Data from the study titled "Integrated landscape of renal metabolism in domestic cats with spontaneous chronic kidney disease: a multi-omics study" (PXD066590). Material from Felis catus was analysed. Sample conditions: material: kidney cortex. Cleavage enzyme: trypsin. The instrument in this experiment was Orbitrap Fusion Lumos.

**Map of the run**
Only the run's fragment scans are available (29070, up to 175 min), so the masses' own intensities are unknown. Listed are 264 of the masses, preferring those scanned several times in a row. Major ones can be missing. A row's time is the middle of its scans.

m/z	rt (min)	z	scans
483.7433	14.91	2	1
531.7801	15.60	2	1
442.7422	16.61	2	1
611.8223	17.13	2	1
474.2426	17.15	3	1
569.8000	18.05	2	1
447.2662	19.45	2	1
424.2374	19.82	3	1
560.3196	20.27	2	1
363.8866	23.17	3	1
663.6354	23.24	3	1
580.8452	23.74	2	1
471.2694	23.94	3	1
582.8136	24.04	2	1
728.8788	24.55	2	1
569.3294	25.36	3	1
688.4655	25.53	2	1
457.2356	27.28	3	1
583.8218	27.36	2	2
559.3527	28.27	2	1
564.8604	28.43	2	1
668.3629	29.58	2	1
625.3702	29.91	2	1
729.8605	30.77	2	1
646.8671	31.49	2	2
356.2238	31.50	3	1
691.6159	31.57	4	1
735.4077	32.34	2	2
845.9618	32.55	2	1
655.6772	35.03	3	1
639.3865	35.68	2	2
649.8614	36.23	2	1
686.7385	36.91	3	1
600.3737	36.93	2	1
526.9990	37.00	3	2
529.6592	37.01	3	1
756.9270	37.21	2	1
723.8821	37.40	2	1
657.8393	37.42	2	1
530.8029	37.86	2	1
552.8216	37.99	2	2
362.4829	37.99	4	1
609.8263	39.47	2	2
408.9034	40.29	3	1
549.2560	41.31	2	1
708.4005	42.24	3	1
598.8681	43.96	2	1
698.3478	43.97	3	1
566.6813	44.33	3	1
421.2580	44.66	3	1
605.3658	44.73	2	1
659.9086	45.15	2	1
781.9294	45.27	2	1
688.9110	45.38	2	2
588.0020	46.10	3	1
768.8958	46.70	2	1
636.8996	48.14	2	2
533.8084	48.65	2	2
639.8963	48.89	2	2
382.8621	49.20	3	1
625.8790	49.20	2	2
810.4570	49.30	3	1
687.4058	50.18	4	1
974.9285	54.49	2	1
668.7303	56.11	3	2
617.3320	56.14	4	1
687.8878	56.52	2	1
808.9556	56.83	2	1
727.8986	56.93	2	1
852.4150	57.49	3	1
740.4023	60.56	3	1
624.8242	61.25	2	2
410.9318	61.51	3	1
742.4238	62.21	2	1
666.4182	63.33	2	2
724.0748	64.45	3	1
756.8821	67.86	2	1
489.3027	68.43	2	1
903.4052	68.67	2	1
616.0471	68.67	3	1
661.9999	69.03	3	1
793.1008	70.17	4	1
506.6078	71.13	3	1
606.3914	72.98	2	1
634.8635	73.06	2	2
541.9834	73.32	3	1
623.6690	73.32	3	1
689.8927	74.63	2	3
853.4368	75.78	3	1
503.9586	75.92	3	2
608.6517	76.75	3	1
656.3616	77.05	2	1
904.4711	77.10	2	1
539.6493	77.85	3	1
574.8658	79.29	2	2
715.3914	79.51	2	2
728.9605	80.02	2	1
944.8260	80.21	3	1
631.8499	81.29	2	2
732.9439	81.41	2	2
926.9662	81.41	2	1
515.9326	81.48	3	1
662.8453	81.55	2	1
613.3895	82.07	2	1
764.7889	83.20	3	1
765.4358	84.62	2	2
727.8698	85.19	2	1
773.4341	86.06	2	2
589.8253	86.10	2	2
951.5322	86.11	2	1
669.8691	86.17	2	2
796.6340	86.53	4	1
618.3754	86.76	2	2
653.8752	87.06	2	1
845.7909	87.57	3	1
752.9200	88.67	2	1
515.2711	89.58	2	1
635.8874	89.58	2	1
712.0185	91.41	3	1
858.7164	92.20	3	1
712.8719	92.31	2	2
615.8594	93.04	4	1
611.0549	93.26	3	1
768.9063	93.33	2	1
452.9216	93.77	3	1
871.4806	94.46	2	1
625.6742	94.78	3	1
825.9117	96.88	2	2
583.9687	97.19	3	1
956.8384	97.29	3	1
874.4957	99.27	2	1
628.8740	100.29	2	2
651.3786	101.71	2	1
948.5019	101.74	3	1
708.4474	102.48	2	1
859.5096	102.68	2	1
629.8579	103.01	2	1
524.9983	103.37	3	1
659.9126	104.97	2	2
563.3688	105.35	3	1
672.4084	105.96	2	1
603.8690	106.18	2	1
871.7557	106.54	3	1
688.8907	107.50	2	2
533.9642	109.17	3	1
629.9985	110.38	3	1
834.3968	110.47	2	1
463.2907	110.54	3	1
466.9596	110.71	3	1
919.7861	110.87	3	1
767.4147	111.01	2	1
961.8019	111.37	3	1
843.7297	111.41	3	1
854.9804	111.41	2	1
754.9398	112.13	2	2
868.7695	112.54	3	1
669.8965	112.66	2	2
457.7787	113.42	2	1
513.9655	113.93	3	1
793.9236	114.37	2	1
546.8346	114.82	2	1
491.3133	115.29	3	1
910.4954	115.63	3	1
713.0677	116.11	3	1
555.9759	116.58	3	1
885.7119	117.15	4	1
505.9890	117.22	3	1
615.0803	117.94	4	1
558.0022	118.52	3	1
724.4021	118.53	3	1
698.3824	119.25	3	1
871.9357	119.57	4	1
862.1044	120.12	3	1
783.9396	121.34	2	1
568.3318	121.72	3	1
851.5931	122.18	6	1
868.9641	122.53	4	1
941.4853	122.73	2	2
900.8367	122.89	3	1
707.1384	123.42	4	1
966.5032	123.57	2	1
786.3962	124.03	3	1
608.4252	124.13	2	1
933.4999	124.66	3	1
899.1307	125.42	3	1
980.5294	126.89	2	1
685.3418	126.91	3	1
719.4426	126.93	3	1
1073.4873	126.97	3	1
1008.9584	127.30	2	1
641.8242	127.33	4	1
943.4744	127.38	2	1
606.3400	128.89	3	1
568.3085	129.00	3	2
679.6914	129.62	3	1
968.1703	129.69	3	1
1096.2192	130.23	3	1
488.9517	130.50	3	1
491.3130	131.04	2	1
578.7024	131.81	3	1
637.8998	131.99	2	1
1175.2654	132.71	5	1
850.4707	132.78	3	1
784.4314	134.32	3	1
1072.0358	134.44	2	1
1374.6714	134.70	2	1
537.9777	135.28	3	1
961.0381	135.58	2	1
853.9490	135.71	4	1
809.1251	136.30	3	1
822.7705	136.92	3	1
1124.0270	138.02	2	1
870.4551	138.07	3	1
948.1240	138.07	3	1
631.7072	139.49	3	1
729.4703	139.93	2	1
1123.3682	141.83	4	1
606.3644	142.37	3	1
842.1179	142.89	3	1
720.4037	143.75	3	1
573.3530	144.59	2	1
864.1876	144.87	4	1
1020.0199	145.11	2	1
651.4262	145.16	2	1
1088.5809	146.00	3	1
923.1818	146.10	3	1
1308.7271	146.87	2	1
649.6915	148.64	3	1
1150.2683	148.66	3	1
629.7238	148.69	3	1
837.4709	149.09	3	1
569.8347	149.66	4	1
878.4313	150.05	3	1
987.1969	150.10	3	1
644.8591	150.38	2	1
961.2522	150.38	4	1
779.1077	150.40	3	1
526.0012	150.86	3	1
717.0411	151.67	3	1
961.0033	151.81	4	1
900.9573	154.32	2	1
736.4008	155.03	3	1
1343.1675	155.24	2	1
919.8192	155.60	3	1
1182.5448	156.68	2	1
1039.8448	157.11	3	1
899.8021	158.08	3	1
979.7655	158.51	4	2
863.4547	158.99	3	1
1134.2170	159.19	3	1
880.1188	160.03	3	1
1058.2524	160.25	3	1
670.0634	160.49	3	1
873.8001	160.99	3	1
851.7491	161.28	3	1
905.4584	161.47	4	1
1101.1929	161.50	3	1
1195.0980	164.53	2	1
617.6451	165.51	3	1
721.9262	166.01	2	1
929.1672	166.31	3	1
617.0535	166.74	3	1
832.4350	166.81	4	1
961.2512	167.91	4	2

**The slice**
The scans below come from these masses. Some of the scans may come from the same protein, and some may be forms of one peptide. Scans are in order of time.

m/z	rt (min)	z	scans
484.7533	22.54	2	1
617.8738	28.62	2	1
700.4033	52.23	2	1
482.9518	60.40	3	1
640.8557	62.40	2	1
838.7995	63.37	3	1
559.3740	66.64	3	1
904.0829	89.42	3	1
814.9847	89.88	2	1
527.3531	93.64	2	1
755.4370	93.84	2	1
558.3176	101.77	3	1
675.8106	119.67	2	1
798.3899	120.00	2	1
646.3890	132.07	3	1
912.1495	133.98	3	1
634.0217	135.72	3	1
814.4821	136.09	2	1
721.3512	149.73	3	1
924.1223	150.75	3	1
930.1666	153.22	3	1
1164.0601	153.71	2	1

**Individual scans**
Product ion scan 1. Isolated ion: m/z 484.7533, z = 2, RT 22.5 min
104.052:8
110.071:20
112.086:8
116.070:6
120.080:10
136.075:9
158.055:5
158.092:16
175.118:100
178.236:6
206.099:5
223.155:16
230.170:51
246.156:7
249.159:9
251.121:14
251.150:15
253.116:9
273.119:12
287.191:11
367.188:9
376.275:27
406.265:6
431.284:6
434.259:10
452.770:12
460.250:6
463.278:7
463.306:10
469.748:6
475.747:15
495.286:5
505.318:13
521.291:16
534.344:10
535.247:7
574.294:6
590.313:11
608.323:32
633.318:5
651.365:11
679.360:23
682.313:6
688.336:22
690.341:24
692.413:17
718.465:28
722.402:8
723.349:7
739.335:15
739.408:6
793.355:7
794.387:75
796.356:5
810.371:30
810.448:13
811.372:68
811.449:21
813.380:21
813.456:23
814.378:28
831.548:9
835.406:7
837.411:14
Peptide call: [TMT6plex]-GFSSADR
ID confidence: firm
Fragment matches: 175.118 y1; 535.247 y5; 682.313 y6; 287.191 b1; 434.259 b2; 521.291 b3; 608.323 b4; 679.360 b5; 794.387 b6; 158.092 y1-NH3; 273.119 y2-NH3; 590.313 b4-H2O; 406.265 a2; 651.365 a5; 475.747 precursor-H2O++; 112.086 immonium R-NH3; 120.080 immonium F; 230.170 tag ion

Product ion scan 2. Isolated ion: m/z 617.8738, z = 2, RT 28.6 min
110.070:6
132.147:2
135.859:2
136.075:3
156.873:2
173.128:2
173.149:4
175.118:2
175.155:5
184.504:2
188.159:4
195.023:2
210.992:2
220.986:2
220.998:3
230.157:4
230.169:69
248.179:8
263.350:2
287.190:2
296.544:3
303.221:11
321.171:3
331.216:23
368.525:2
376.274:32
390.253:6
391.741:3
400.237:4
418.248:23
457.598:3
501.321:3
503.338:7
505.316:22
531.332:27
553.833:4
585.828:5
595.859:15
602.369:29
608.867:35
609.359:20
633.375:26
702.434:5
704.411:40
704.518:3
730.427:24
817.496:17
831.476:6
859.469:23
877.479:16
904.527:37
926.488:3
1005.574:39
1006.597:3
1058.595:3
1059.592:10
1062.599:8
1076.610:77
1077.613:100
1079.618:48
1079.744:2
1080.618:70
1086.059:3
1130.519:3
Peptide call: [TMT6plex]-TSLAQEK[TMT6plex]
ID confidence: firm
Fragment matches: 376.274 y1; 505.316 y2; 633.375 y3; 704.411 y4; 817.496 y5; 904.527 y6; 331.216 b1; 418.248 b2; 531.332 b3; 602.369 b4; 730.427 b5; 859.469 b6; 400.237 b2-H2O; 303.221 a1; 390.253 a2; 503.338 a3; 702.434 a5; 831.476 a6; 608.867 precursor-H2O++; 609.359 precursor-NH3++; 230.169 tag ion

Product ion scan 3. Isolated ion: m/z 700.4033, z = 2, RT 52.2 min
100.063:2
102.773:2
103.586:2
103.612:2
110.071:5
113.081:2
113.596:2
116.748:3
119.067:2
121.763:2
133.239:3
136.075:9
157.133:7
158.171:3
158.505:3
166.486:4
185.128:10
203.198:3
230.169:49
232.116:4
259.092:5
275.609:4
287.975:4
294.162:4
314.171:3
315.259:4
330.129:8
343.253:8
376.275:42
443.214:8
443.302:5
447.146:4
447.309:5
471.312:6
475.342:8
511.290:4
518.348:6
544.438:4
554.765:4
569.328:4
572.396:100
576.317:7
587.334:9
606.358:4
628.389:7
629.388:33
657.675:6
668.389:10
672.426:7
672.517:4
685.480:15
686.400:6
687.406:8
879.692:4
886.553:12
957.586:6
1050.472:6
Peptide call: ALEEASNLPVK[TMT6plex]
ID confidence: firm
Fragment matches: 376.275 y1; 475.342 y2; 572.396 y3; 685.480 y4; 886.553 y6; 957.586 y7; 185.128 b2; 314.171 b3; 443.214 b4; 157.133 a2; 259.092 int EE; 330.129 int EEA; 230.169 tag ion

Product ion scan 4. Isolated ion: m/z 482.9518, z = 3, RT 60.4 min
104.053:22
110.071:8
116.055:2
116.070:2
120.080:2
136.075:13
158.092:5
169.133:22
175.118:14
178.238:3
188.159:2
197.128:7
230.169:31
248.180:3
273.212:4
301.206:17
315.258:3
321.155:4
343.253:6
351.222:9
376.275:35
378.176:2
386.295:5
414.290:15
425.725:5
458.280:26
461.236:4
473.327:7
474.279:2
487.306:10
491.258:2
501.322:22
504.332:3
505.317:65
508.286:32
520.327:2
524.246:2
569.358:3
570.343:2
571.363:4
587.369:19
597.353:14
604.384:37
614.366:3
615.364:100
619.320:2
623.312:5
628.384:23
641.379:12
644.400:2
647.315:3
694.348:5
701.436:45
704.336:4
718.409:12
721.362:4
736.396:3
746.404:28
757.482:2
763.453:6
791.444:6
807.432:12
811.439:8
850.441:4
Peptide call: [TMT6plex]-AISNMPVEK[TMT6plex]
ID confidence: firm
Fragment matches: 376.275 y1; 505.317 y2; 604.384 y3; 701.436 y4; 351.222 y4++; 301.206 b1; 414.290 b2; 501.322 b3; 615.364 b4; 746.404 b5; 487.306 y2-H2O; 597.353 b4-H2O; 273.212 a1; 386.295 a2; 473.327 a3; 587.369 a4; 718.409 a5; 169.133 int PV-CO; 197.128 int PV; 104.053 immonium M; 230.169 tag ion

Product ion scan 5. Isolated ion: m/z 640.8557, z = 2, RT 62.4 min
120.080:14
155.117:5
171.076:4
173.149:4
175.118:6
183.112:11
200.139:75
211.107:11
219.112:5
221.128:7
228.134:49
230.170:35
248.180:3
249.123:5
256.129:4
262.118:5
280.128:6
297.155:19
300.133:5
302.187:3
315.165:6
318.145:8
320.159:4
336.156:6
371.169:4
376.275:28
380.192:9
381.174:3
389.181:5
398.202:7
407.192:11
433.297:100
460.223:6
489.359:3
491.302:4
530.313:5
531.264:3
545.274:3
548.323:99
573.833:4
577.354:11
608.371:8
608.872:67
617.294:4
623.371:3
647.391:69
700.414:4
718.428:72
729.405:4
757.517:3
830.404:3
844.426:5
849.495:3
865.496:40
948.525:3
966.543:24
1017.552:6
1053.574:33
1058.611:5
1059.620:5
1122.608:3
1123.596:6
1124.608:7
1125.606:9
Peptide call: NLSTFAVDGK[TMT6plex]
ID confidence: firm
Fragment matches: 376.275 y1; 433.297 y2; 548.323 y3; 647.391 y4; 718.428 y5; 865.496 y6; 966.543 y7; 1053.574 y8; 228.134 b2; 315.165 b3; 530.313 y3-H2O; 700.414 y5-H2O; 948.525 y7-H2O; 211.107 b2-NH3; 297.155 b3-H2O; 398.202 b4-H2O; 545.274 b5-H2O; 617.294 b6-NH3; 830.404 b8-H2O; 200.139 a2; 219.112 int FA; 221.128 int TF-CO; 249.123 int TF; 318.145 int STF-H2O; 320.159 int TFA; 336.156 int STF; 407.192 int STFA; 120.080 immonium F; 230.170 tag ion

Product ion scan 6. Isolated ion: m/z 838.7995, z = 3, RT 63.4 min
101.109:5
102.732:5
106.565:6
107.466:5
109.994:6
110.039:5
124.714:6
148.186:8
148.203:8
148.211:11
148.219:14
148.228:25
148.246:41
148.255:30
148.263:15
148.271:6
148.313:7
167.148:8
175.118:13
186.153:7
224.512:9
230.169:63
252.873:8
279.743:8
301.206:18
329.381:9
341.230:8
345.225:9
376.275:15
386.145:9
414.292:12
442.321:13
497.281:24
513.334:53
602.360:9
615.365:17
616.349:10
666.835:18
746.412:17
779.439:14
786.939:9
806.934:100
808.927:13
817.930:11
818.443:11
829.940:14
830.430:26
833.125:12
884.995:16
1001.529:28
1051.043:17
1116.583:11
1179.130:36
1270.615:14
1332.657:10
Against scan 4, the neutral mass is about 1067.54 Da heavier. The peaks in common include scan 4's b1, b2, b4, b5 and y1. Shifted by that mass, divided by the ion's charge: that scan's y4++ to 884.995 (y11++ here).
Peptide call: [TMT6plex]-AISNMPVEK[TMT6plex]EESLDHK[TMT6plex]
ID confidence: firm
Fragment matches: 376.275 y1; 513.334 y2; 786.939 y9++; 884.995 y11++; 1051.043 y14++; 301.206 b1; 414.292 b2; 615.365 b4; 746.412 b5; 779.439 b10++; 1001.529 b14++; 833.125 precursor-NH3+++; 616.349 int EK[TMT6plex]E; 230.169 tag ion

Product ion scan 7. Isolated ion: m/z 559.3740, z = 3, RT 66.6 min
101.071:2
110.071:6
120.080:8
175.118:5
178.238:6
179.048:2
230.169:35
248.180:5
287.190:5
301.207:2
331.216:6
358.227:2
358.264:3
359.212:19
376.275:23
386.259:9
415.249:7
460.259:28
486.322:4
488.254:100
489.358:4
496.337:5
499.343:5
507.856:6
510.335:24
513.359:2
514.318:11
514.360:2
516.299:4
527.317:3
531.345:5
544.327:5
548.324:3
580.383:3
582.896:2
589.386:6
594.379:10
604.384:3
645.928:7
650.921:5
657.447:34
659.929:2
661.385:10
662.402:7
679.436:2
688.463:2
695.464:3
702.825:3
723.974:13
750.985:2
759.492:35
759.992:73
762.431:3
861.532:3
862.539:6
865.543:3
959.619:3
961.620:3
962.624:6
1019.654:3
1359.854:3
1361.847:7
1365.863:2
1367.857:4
Peptide call: [TMT6plex]-GVIYK[TMT6plex]PAIK[TMT6plex]
ID confidence: firm
Fragment matches: 376.275 y1; 489.358 y2; 657.447 y4; 507.856 y5++; 589.386 y6++; 645.928 y7++; 695.464 y8++; 287.190 b1; 386.259 b2; 499.343 b3; 662.402 b4; 1019.654 b5; 510.335 b5++; 594.379 b7++; 650.921 b8++; 358.264 a2; 230.169 tag ion

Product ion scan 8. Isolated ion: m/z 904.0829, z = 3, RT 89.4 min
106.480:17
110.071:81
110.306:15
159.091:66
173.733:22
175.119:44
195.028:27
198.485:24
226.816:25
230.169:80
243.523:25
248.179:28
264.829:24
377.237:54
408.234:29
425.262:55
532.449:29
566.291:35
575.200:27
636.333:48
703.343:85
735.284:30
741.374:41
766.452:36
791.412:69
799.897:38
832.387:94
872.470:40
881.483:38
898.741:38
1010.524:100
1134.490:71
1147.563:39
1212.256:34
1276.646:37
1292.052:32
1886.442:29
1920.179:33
Peptide call: [TMT6plex]-TEQDEMGNWNEHEDELVHLR
ID confidence: firm
Fragment matches: 175.119 y1; 425.262 y3; 766.452 y6; 881.483 y7; 1010.524 y8; 703.343 b4; 832.387 b5; 1134.490 b8; 408.234 y3-NH3; 110.071 immonium H; 159.091 immonium W; 230.169 tag ion

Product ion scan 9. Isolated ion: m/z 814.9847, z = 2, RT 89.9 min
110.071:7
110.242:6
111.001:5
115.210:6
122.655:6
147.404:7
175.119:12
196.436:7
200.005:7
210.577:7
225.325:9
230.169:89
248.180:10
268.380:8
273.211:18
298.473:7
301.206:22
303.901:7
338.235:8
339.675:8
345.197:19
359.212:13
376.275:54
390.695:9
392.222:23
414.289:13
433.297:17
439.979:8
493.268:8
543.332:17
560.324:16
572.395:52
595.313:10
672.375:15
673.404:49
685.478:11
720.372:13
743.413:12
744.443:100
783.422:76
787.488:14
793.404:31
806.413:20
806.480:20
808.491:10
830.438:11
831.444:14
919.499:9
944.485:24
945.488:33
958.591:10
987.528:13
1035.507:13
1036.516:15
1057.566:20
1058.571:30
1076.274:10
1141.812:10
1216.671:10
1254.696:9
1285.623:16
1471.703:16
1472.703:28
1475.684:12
Compared with scan 3, the neutral mass is about 229.16 Da heavier. Recurring here: scan 3's y1, y3 and y4. Shifted by that mass: scan 3's b2 to 414.289, b3 to 543.332, b4 to 672.375.
Peptide call: [TMT6plex]-ALEEASNLPVK[TMT6plex]
ID confidence: firm
Fragment matches: 376.275 y1; 572.395 y3; 685.478 y4; 301.206 b1; 414.289 b2; 543.332 b3; 672.375 b4; 743.413 b5; 830.438 b6; 944.485 b7; 1057.566 b8; 273.211 a1; 230.169 tag ion

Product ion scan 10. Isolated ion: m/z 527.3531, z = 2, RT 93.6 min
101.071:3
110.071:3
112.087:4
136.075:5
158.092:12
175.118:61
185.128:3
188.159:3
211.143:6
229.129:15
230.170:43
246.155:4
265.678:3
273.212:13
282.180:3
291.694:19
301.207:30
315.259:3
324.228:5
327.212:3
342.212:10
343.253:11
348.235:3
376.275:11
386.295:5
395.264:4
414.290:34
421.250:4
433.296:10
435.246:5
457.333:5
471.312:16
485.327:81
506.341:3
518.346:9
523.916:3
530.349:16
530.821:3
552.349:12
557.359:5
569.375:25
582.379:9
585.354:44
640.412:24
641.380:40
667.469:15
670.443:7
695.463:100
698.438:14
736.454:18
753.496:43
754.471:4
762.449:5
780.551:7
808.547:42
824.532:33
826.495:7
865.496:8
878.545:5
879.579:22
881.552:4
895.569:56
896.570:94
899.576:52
Peptide call: [TMT6plex]-ALAPLLAR
ID confidence: firm
Fragment matches: 175.118 y1; 246.155 y2; 569.375 y5; 640.412 y6; 753.496 y7; 301.207 b1; 414.290 b2; 485.327 b3; 582.379 b4; 695.463 b5; 808.547 b6; 879.579 b7; 158.092 y1-NH3; 229.129 y2-NH3; 342.212 y3-NH3; 552.349 y5-NH3; 273.212 a1; 386.295 a2; 457.333 a3; 667.469 a5; 780.551 a6; 518.346 precursor-H2O++; 185.128 int LA; 211.143 int PL; 282.180 int LAP; 324.228 int PLL; 395.264 int LAPL; 112.087 immonium R-NH3; 230.170 tag ion

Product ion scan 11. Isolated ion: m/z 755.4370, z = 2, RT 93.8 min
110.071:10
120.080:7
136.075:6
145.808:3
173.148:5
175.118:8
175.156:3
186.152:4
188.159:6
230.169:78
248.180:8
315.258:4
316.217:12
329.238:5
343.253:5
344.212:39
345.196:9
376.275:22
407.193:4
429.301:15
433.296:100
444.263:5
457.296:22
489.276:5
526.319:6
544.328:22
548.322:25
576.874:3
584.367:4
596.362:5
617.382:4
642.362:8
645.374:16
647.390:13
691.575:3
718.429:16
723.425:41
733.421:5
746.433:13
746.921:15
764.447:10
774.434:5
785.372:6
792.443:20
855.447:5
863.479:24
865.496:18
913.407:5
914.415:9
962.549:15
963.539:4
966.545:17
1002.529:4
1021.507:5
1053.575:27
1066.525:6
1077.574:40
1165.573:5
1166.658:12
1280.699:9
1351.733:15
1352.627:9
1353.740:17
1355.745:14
Against scan 5, the neutral mass is about 229.16 Da heavier. The peaks in common include that scan's y1, y2, y3, y4, y5, y6, y7 and y8. Moved by the same mass: scan 5's b2 to 457.296, b3 to 544.328.
Peptide call: [TMT6plex]-NLSTFAVDGK[TMT6plex]
ID confidence: firm
Fragment matches: 376.275 y1; 433.296 y2; 548.322 y3; 647.390 y4; 718.429 y5; 865.496 y6; 966.545 y7; 1053.575 y8; 1166.658 y9; 344.212 b1; 457.296 b2; 544.328 b3; 645.374 b4; 792.443 b5; 863.479 b6; 962.549 b7; 1077.574 b8; 526.319 b3-H2O; 774.434 b5-H2O; 316.217 a1; 429.301 a2; 617.382 a4; 764.447 a5; 746.433 precursor-H2O++; 746.921 precursor-NH3++; 407.193 int STFA; 120.080 immonium F; 230.169 tag ion

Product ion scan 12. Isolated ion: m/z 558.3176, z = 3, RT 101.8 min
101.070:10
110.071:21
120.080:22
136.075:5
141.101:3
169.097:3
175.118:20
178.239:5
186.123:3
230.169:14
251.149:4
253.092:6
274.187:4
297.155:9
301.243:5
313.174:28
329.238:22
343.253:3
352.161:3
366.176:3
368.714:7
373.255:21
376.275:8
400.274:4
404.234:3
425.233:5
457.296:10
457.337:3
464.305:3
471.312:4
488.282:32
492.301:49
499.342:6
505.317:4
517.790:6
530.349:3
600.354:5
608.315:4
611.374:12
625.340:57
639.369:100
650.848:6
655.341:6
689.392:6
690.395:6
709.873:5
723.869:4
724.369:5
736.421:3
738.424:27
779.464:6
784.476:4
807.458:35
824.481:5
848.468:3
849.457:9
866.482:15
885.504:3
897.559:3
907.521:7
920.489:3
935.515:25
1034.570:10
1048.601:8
Peptide call: [TMT6plex]-VYFPAQIHDVVR
ID confidence: firm
Fragment matches: 175.118 y1; 274.187 y2; 373.255 y3; 488.282 y4; 625.340 y5; 313.174 y5++; 738.424 y6; 866.482 y7; 1034.570 y9; 517.790 y9++; 329.238 b1; 492.301 b2; 639.369 b3; 736.421 b4; 807.458 b5; 935.515 b6; 1048.601 b7; 650.848 b9++; 608.315 y5-NH3; 848.468 y7-H2O; 849.457 y7-NH3; 425.233 y7-NH3++; 920.489 y8-NH3; 301.243 a1; 464.305 a2; 611.374 a3; 779.464 a5; 907.521 a6; 141.101 int PA-CO; 169.097 int PA; 251.149 int IH; 253.092 int HD; 297.155 int PAQ; 352.161 int HDV; 366.176 int IHD; 101.070 immonium Q; 110.071 immonium H; 120.080 immonium F; 136.075 immonium Y; 230.169 tag ion

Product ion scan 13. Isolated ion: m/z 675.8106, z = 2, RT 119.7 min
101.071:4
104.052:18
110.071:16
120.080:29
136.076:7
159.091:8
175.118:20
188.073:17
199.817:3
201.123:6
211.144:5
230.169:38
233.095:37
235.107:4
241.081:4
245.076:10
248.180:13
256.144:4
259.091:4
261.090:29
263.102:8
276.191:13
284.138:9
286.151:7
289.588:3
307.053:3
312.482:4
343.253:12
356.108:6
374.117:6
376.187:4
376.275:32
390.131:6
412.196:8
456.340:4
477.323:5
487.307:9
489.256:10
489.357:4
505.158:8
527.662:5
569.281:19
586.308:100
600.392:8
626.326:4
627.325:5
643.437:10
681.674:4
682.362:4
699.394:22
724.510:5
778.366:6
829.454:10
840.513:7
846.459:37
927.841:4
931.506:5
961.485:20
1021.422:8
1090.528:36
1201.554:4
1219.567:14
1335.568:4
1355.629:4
Peptide call: MEEDFLPWQR
ID confidence: firm
Fragment matches: 175.118 y1; 489.256 y3; 586.308 y4; 699.394 y5; 846.459 y6; 961.485 y7; 1090.528 y8; 1219.567 y9; 261.090 b2; 390.131 b3; 505.158 b4; 286.151 y2-NH3; 569.281 y4-NH3; 682.362 y5-NH3; 1201.554 y9-H2O; 233.095 a2; 211.144 int LP; 235.107 int DF-CO; 241.081 int EE-H2O; 245.076 int ED; 256.144 int PW-CO; 259.091 int EE; 263.102 int DF; 284.138 int PW; 356.108 int EED-H2O; 374.117 int EED; 376.187 int DFL; 412.196 int PWQ; 101.071 immonium Q; 104.052 immonium M; 120.080 immonium F; 159.091 immonium W

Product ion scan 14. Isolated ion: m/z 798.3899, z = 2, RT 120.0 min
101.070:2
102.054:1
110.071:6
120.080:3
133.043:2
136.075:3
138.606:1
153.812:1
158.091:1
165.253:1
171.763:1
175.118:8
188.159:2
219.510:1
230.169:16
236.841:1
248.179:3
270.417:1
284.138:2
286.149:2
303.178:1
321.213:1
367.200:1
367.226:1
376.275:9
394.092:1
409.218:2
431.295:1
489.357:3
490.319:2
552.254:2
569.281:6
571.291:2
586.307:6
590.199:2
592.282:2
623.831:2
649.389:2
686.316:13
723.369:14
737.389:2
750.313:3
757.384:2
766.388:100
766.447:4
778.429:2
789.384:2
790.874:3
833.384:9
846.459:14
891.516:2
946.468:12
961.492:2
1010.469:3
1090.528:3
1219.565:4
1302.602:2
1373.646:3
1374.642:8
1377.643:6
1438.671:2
Against scan 13, the neutral mass is about 245.16 Da heavier. Recurring here: that scan's y1, y4, y6, y7, y8 and y9. Shifted by that mass: that scan's b4 to 750.313.
Peptide call: [TMT6plex]-M[Oxidation]EEDFLPWQR
ID confidence: firm
Fragment matches: 175.118 y1; 303.178 y2; 586.307 y4; 846.459 y6; 961.492 y7; 1090.528 y8; 1219.565 y9; 750.313 b4; 1010.469 b6; 158.091 y1-NH3; 286.149 y2-NH3; 569.281 y4-NH3; 571.291 b3-CH4SO; 686.316 b4-CH4SO; 833.384 b5-CH4SO; 946.468 b6-CH4SO; 766.388 precursor-CH4SO++; 789.384 precursor-H2O++; 101.070 immonium Q; 102.054 immonium E; 120.080 immonium F; 230.169 tag ion

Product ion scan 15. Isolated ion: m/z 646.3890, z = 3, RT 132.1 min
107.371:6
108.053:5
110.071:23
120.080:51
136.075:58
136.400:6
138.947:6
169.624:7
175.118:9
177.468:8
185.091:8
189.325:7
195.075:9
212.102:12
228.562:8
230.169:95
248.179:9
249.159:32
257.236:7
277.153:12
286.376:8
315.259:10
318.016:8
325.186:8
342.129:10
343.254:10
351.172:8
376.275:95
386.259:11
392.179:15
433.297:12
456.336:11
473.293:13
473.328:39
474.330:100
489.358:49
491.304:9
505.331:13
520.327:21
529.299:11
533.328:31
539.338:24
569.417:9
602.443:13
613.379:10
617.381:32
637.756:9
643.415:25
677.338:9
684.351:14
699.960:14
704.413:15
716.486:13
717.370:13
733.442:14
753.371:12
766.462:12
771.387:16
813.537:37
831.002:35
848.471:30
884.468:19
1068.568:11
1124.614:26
Peptide call: YLDFLK[TMT6plex]DPNLIK[TMT6plex]
ID confidence: firm
Fragment matches: 376.275 y1; 489.358 y2; 602.443 y3; 716.486 y4; 813.537 y5; 643.415 y7++; 699.960 y8++; 831.002 y10++; 277.153 b2; 392.179 b3; 1124.614 b7; 249.159 a2; 325.186 int PNL; 733.442 int DFLK[TMT6plex]; 120.080 immonium F; 136.075 immonium Y; 230.169 tag ion

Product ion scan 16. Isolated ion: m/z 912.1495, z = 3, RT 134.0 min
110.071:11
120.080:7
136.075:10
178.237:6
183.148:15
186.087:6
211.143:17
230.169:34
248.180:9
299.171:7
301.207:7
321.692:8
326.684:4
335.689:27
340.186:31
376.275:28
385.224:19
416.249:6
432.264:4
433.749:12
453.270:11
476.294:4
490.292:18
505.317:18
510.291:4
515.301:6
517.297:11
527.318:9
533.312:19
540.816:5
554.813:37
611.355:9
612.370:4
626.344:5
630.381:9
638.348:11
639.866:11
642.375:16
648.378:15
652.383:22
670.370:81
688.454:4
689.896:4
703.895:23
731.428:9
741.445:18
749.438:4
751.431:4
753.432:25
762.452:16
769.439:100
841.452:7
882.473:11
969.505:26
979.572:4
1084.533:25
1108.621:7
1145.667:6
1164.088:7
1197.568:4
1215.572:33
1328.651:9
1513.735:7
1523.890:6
Peptide call: [TMT6plex]-TTTHVPLELGQIMDSETFEK[TMT6plex]
ID confidence: firm
Fragment matches: 376.275 y1; 505.317 y2; 652.383 y3; 753.432 y4; 882.473 y5; 969.505 y6; 1084.533 y7; 1215.572 y8; 1328.651 y9; 1513.735 y11; 432.264 b2; 533.312 b3; 670.370 b4; 335.689 b4++; 769.439 b5; 385.224 b5++; 433.749 b6++; 979.572 b7; 490.292 b7++; 1108.621 b8; 554.813 b8++; 611.355 b9++; 639.866 b10++; 703.895 b11++; 1197.568 y8-H2O; 515.301 b3-H2O; 326.684 b4-H2O++; 751.431 b5-H2O; 642.375 a4; 741.445 a5; 183.148 int PL-CO; 186.087 int GQ; 211.143 int PL; 299.171 int LGQ; 340.186 int PLE; 453.270 int PLEL; 510.291 int PLELG; 638.348 int PLELGQ; 110.071 immonium H; 120.080 immonium F; 230.169 tag ion

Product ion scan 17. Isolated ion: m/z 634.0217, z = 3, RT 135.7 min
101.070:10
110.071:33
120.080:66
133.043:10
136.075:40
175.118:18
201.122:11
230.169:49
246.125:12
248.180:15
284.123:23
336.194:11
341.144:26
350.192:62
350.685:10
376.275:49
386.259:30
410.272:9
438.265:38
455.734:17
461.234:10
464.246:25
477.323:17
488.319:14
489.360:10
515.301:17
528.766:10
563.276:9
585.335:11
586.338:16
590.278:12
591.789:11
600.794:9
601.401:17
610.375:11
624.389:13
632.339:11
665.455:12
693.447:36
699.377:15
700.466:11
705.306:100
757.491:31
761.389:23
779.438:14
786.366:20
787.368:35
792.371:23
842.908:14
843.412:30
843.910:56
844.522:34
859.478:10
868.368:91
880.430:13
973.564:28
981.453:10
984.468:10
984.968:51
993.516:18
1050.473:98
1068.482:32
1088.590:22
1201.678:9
Peptide call: [TMT6plex]-AHFNLDESGVLSLIR
ID confidence: firm
Fragment matches: 175.118 y1; 488.319 y4; 601.401 y5; 700.466 y6; 757.491 y7; 844.522 y8; 973.564 y9; 1088.590 y10; 1201.678 y11; 438.265 b2; 585.335 b3; 699.377 b4; 350.192 b4++; 464.246 b6++; 528.766 b7++; 600.794 b9++; 455.734 b6-NH3++; 563.276 b8-H2O++; 591.789 b9-H2O++; 410.272 a2; 110.071 immonium H; 120.080 immonium F; 230.169 tag ion

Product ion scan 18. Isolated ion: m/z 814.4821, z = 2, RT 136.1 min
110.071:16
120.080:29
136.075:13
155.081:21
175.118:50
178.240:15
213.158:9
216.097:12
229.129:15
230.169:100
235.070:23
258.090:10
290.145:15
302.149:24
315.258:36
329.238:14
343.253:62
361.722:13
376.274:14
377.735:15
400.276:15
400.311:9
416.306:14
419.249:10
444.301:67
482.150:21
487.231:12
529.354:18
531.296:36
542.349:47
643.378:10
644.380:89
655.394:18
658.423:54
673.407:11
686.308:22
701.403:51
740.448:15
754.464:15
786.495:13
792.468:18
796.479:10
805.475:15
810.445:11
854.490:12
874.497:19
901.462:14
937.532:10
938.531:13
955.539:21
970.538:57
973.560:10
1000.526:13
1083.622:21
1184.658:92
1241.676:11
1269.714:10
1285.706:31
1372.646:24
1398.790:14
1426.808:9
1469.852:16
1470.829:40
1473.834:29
Peptide call: [TMT6plex]-LTPNVTDIVSIAR
ID confidence: firm
Fragment matches: 175.118 y1; 658.423 y6; 874.497 y8; 973.560 y9; 1184.658 y11; 1285.706 y12; 343.253 b1; 444.301 b2; 655.394 b4; 754.464 b5; 970.538 b7; 1083.622 b8; 1269.714 b10; 229.129 y2-NH3; 315.258 a1; 416.306 a2; 805.475 precursor-H2O++; 230.169 tag ion
Probable co-eluting peptide: [TMT6plex]-VVNPTNTIPGFLNSAPSPDDR (3+), giving 290.145 y2; 542.349 b3; 686.308 y6; 740.448 b5; 854.490 b6; 955.539 b7; 1372.646 y13

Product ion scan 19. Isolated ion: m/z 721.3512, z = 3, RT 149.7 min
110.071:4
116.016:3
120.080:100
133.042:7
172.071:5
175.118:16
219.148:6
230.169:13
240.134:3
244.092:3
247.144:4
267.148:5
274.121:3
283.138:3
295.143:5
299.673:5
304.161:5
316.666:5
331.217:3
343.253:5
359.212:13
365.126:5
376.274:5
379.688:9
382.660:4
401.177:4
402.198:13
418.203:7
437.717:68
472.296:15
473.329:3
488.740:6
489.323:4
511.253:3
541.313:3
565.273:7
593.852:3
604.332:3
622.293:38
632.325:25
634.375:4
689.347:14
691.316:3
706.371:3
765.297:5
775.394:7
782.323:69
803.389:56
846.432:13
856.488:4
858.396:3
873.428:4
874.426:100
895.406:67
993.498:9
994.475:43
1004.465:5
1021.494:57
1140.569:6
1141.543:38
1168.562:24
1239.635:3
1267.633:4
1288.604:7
Peptide call: [TMT6plex]-ELC[Carbamidomethyl]GNAFFVLC[Carbamidomethyl]GFNER
ID confidence: firm
Fragment matches: 175.118 y1; 304.161 y2; 418.203 y3; 565.273 y4; 283.138 y4++; 622.293 y5; 782.323 y6; 895.406 y7; 994.475 y8; 1141.543 y9; 1288.604 y10; 359.212 b1; 472.296 b2; 632.325 b3; 689.347 b4; 803.389 b5; 874.426 b6; 1021.494 b7; 1168.562 b8; 1267.633 b9; 401.177 y3-NH3; 765.297 y6-NH3; 382.660 y6-H2O++; 488.740 y8-H2O++; 1004.465 b7-NH3; 331.217 a1; 604.332 a3; 775.394 a5; 846.432 a6; 993.498 a7; 1140.569 a8; 1239.635 a9; 172.071 int GN; 219.148 int FV-CO; 244.092 int NE; 247.144 int FV; 267.148 int FF-CO; 274.121 int LC[Carbamidomethyl]; 295.143 int FF; 365.126 int C[Carbamidomethyl]GF; 120.080 immonium F; 133.042 immonium C(cam); 230.169 tag ion

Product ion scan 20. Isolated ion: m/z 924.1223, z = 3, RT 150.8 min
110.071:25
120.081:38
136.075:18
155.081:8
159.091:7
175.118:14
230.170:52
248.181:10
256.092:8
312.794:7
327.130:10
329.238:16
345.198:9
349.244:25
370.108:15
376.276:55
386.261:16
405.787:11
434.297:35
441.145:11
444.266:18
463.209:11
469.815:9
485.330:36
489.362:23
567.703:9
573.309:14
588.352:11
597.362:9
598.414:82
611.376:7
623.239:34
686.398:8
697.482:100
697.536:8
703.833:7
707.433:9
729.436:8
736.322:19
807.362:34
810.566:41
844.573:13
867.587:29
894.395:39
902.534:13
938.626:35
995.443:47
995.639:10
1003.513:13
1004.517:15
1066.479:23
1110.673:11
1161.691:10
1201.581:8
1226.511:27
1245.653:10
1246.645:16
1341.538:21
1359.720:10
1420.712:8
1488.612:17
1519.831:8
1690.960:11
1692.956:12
Peptide call: [TMT6plex]-GVVIVLGAGDTAFDC[Carbamidomethyl]ATSALC[Carbamidomethyl]C[Carbamidomethyl]GAR
ID confidence: firm
Fragment matches: 175.118 y1; 463.209 y4; 623.239 y5; 736.322 y6; 807.362 y7; 894.395 y8; 995.443 y9; 1066.479 y10; 1226.511 y11; 1341.538 y12; 1488.612 y13; 386.261 b2; 485.330 b3; 598.414 b4; 697.482 b5; 810.566 b6; 867.587 b7; 938.626 b8; 995.639 b9; 1110.673 b10; 120.081 immonium F; 230.170 tag ion

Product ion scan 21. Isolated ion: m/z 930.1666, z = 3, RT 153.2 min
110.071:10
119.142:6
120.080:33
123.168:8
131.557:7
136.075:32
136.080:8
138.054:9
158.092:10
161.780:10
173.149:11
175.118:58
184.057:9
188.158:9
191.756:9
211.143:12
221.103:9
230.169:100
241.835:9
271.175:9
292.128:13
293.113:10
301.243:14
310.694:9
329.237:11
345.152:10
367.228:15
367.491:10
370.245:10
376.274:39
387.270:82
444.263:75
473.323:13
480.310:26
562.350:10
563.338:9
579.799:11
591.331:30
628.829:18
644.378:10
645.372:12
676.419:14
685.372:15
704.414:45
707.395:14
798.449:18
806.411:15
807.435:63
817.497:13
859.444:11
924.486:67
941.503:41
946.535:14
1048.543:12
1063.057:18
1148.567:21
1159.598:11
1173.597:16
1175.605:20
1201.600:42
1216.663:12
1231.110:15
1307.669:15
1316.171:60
Peptide call: [TMT6plex]-VDFLIENDAEK[TMT6plex]DYLYDVLR
ID confidence: firm
Fragment matches: 175.118 y1; 387.270 y3; 941.503 y7; 707.395 y9++; 807.435 y11++; 329.237 b1; 444.263 b2; 591.331 b3; 704.414 b4; 817.497 b5; 946.535 b6; 1175.605 b8; 924.486 b12++; 1201.600 b16++; 1307.669 b18++; 158.092 y1-NH3; 271.175 y2-NH3; 370.245 y3-NH3; 301.243 a1; 563.338 a3; 676.419 a4; 120.080 immonium F; 136.075 immonium Y; 230.169 tag ion

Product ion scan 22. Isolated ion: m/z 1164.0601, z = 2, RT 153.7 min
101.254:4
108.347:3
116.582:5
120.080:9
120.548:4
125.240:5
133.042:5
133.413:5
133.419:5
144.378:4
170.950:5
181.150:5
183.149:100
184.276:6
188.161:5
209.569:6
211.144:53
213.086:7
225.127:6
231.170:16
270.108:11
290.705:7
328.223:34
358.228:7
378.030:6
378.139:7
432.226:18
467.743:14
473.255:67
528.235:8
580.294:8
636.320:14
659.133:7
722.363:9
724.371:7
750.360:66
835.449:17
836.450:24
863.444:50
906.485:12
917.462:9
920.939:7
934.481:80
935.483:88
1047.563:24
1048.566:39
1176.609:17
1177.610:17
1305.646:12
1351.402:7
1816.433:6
Peptide call: [TMT6plex]-GADYNLAIEENC[Carbamidomethyl]TFGDPIV
ID confidence: firm
Fragment matches: 231.170 y2; 328.223 y3; 358.228 b2; 473.255 b3; 636.320 b4; 750.360 b5; 863.444 b6; 934.481 b7; 1047.563 b8; 1176.609 b9; 1305.646 b10; 917.462 b7-NH3; 722.363 a5; 835.449 a6; 906.485 a7; 183.149 int PI-CO; 211.144 int PI; 213.086 int DP; 270.108 int GDP; 120.080 immonium F; 133.042 immonium C(cam); 935.483 b7 isotope; 1177.610 b9 isotope

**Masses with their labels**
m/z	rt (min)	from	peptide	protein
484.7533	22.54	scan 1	[TMT6plex]-GFSSADR	ENPEP
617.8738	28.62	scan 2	[TMT6plex]-TSLAQEK[TMT6plex]	ENPEP
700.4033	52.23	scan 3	ALEEASNLPVK[TMT6plex]	ENPEP
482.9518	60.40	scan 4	[TMT6plex]-AISNMPVEK[TMT6plex]	ENPEP
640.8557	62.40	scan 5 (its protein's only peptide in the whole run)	NLSTFAVDGK[TMT6plex]	ES1 protein homolog, mitochondrial (A0ABI7YVD9) (rests on one peptide)
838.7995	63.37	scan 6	[TMT6plex]-AISNMPVEK[TMT6plex]EESLDHK[TMT6plex]	ENPEP
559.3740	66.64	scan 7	[TMT6plex]-GVIYK[TMT6plex]PAIK[TMT6plex]	CA12
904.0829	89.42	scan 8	[TMT6plex]-TEQDEMGNWNEHEDELVHLR	DPYD
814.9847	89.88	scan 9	[TMT6plex]-ALEEASNLPVK[TMT6plex]	ENPEP
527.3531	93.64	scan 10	[TMT6plex]-ALAPLLAR	SPR
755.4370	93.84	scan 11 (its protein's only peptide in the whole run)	[TMT6plex]-NLSTFAVDGK[TMT6plex]	ES1 protein homolog, mitochondrial (A0ABI7YVD9) (rests on one peptide)
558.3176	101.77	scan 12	[TMT6plex]-VYFPAQIHDVVR	NCEH1
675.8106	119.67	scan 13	MEEDFLPWQR	ENPEP
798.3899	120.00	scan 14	[TMT6plex]-M[Oxidation]EEDFLPWQR	ENPEP
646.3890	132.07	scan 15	YLDFLK[TMT6plex]DPNLIK[TMT6plex]	ENPEP
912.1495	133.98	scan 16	[TMT6plex]-TTTHVPLELGQIMDSETFEK[TMT6plex]	ZMPSTE24
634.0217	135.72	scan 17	[TMT6plex]-AHFNLDESGVLSLIR	HYOU1
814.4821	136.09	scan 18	[TMT6plex]-LTPNVTDIVSIAR	DPYD
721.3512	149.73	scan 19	[TMT6plex]-ELC[Carbamidomethyl]GNAFFVLC[Carbamidomethyl]GFNER	LIPA
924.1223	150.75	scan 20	[TMT6plex]-GVVIVLGAGDTAFDC[Carbamidomethyl]ATSALC[Carbamidomethyl]C[Carbamidomethyl]GAR	DPYD
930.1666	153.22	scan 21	[TMT6plex]-VDFLIENDAEK[TMT6plex]DYLYDVLR	USH1C
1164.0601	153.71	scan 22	[TMT6plex]-GADYNLAIEENC[Carbamidomethyl]TFGDPIV	CTSZ

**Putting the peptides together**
- Scans 1, 2, 3, 4, 6, 9, 13, 14 and 15: 7 peptides of Aminopeptidase (ENPEP, A0ABI7YXB6). These scans cover residues 250-265, 517-527, 644-650, 680-689, 805-811 and 830-841 of its 952 residues.
- Scans 8, 18 and 20: 3 peptides of Dihydropyrimidine dehydrogenase [NADP(+)] (DPYD, A0ABI7YEE6). These scans cover residues 333-357, 411-430 and 710-722 of its 1045 residues.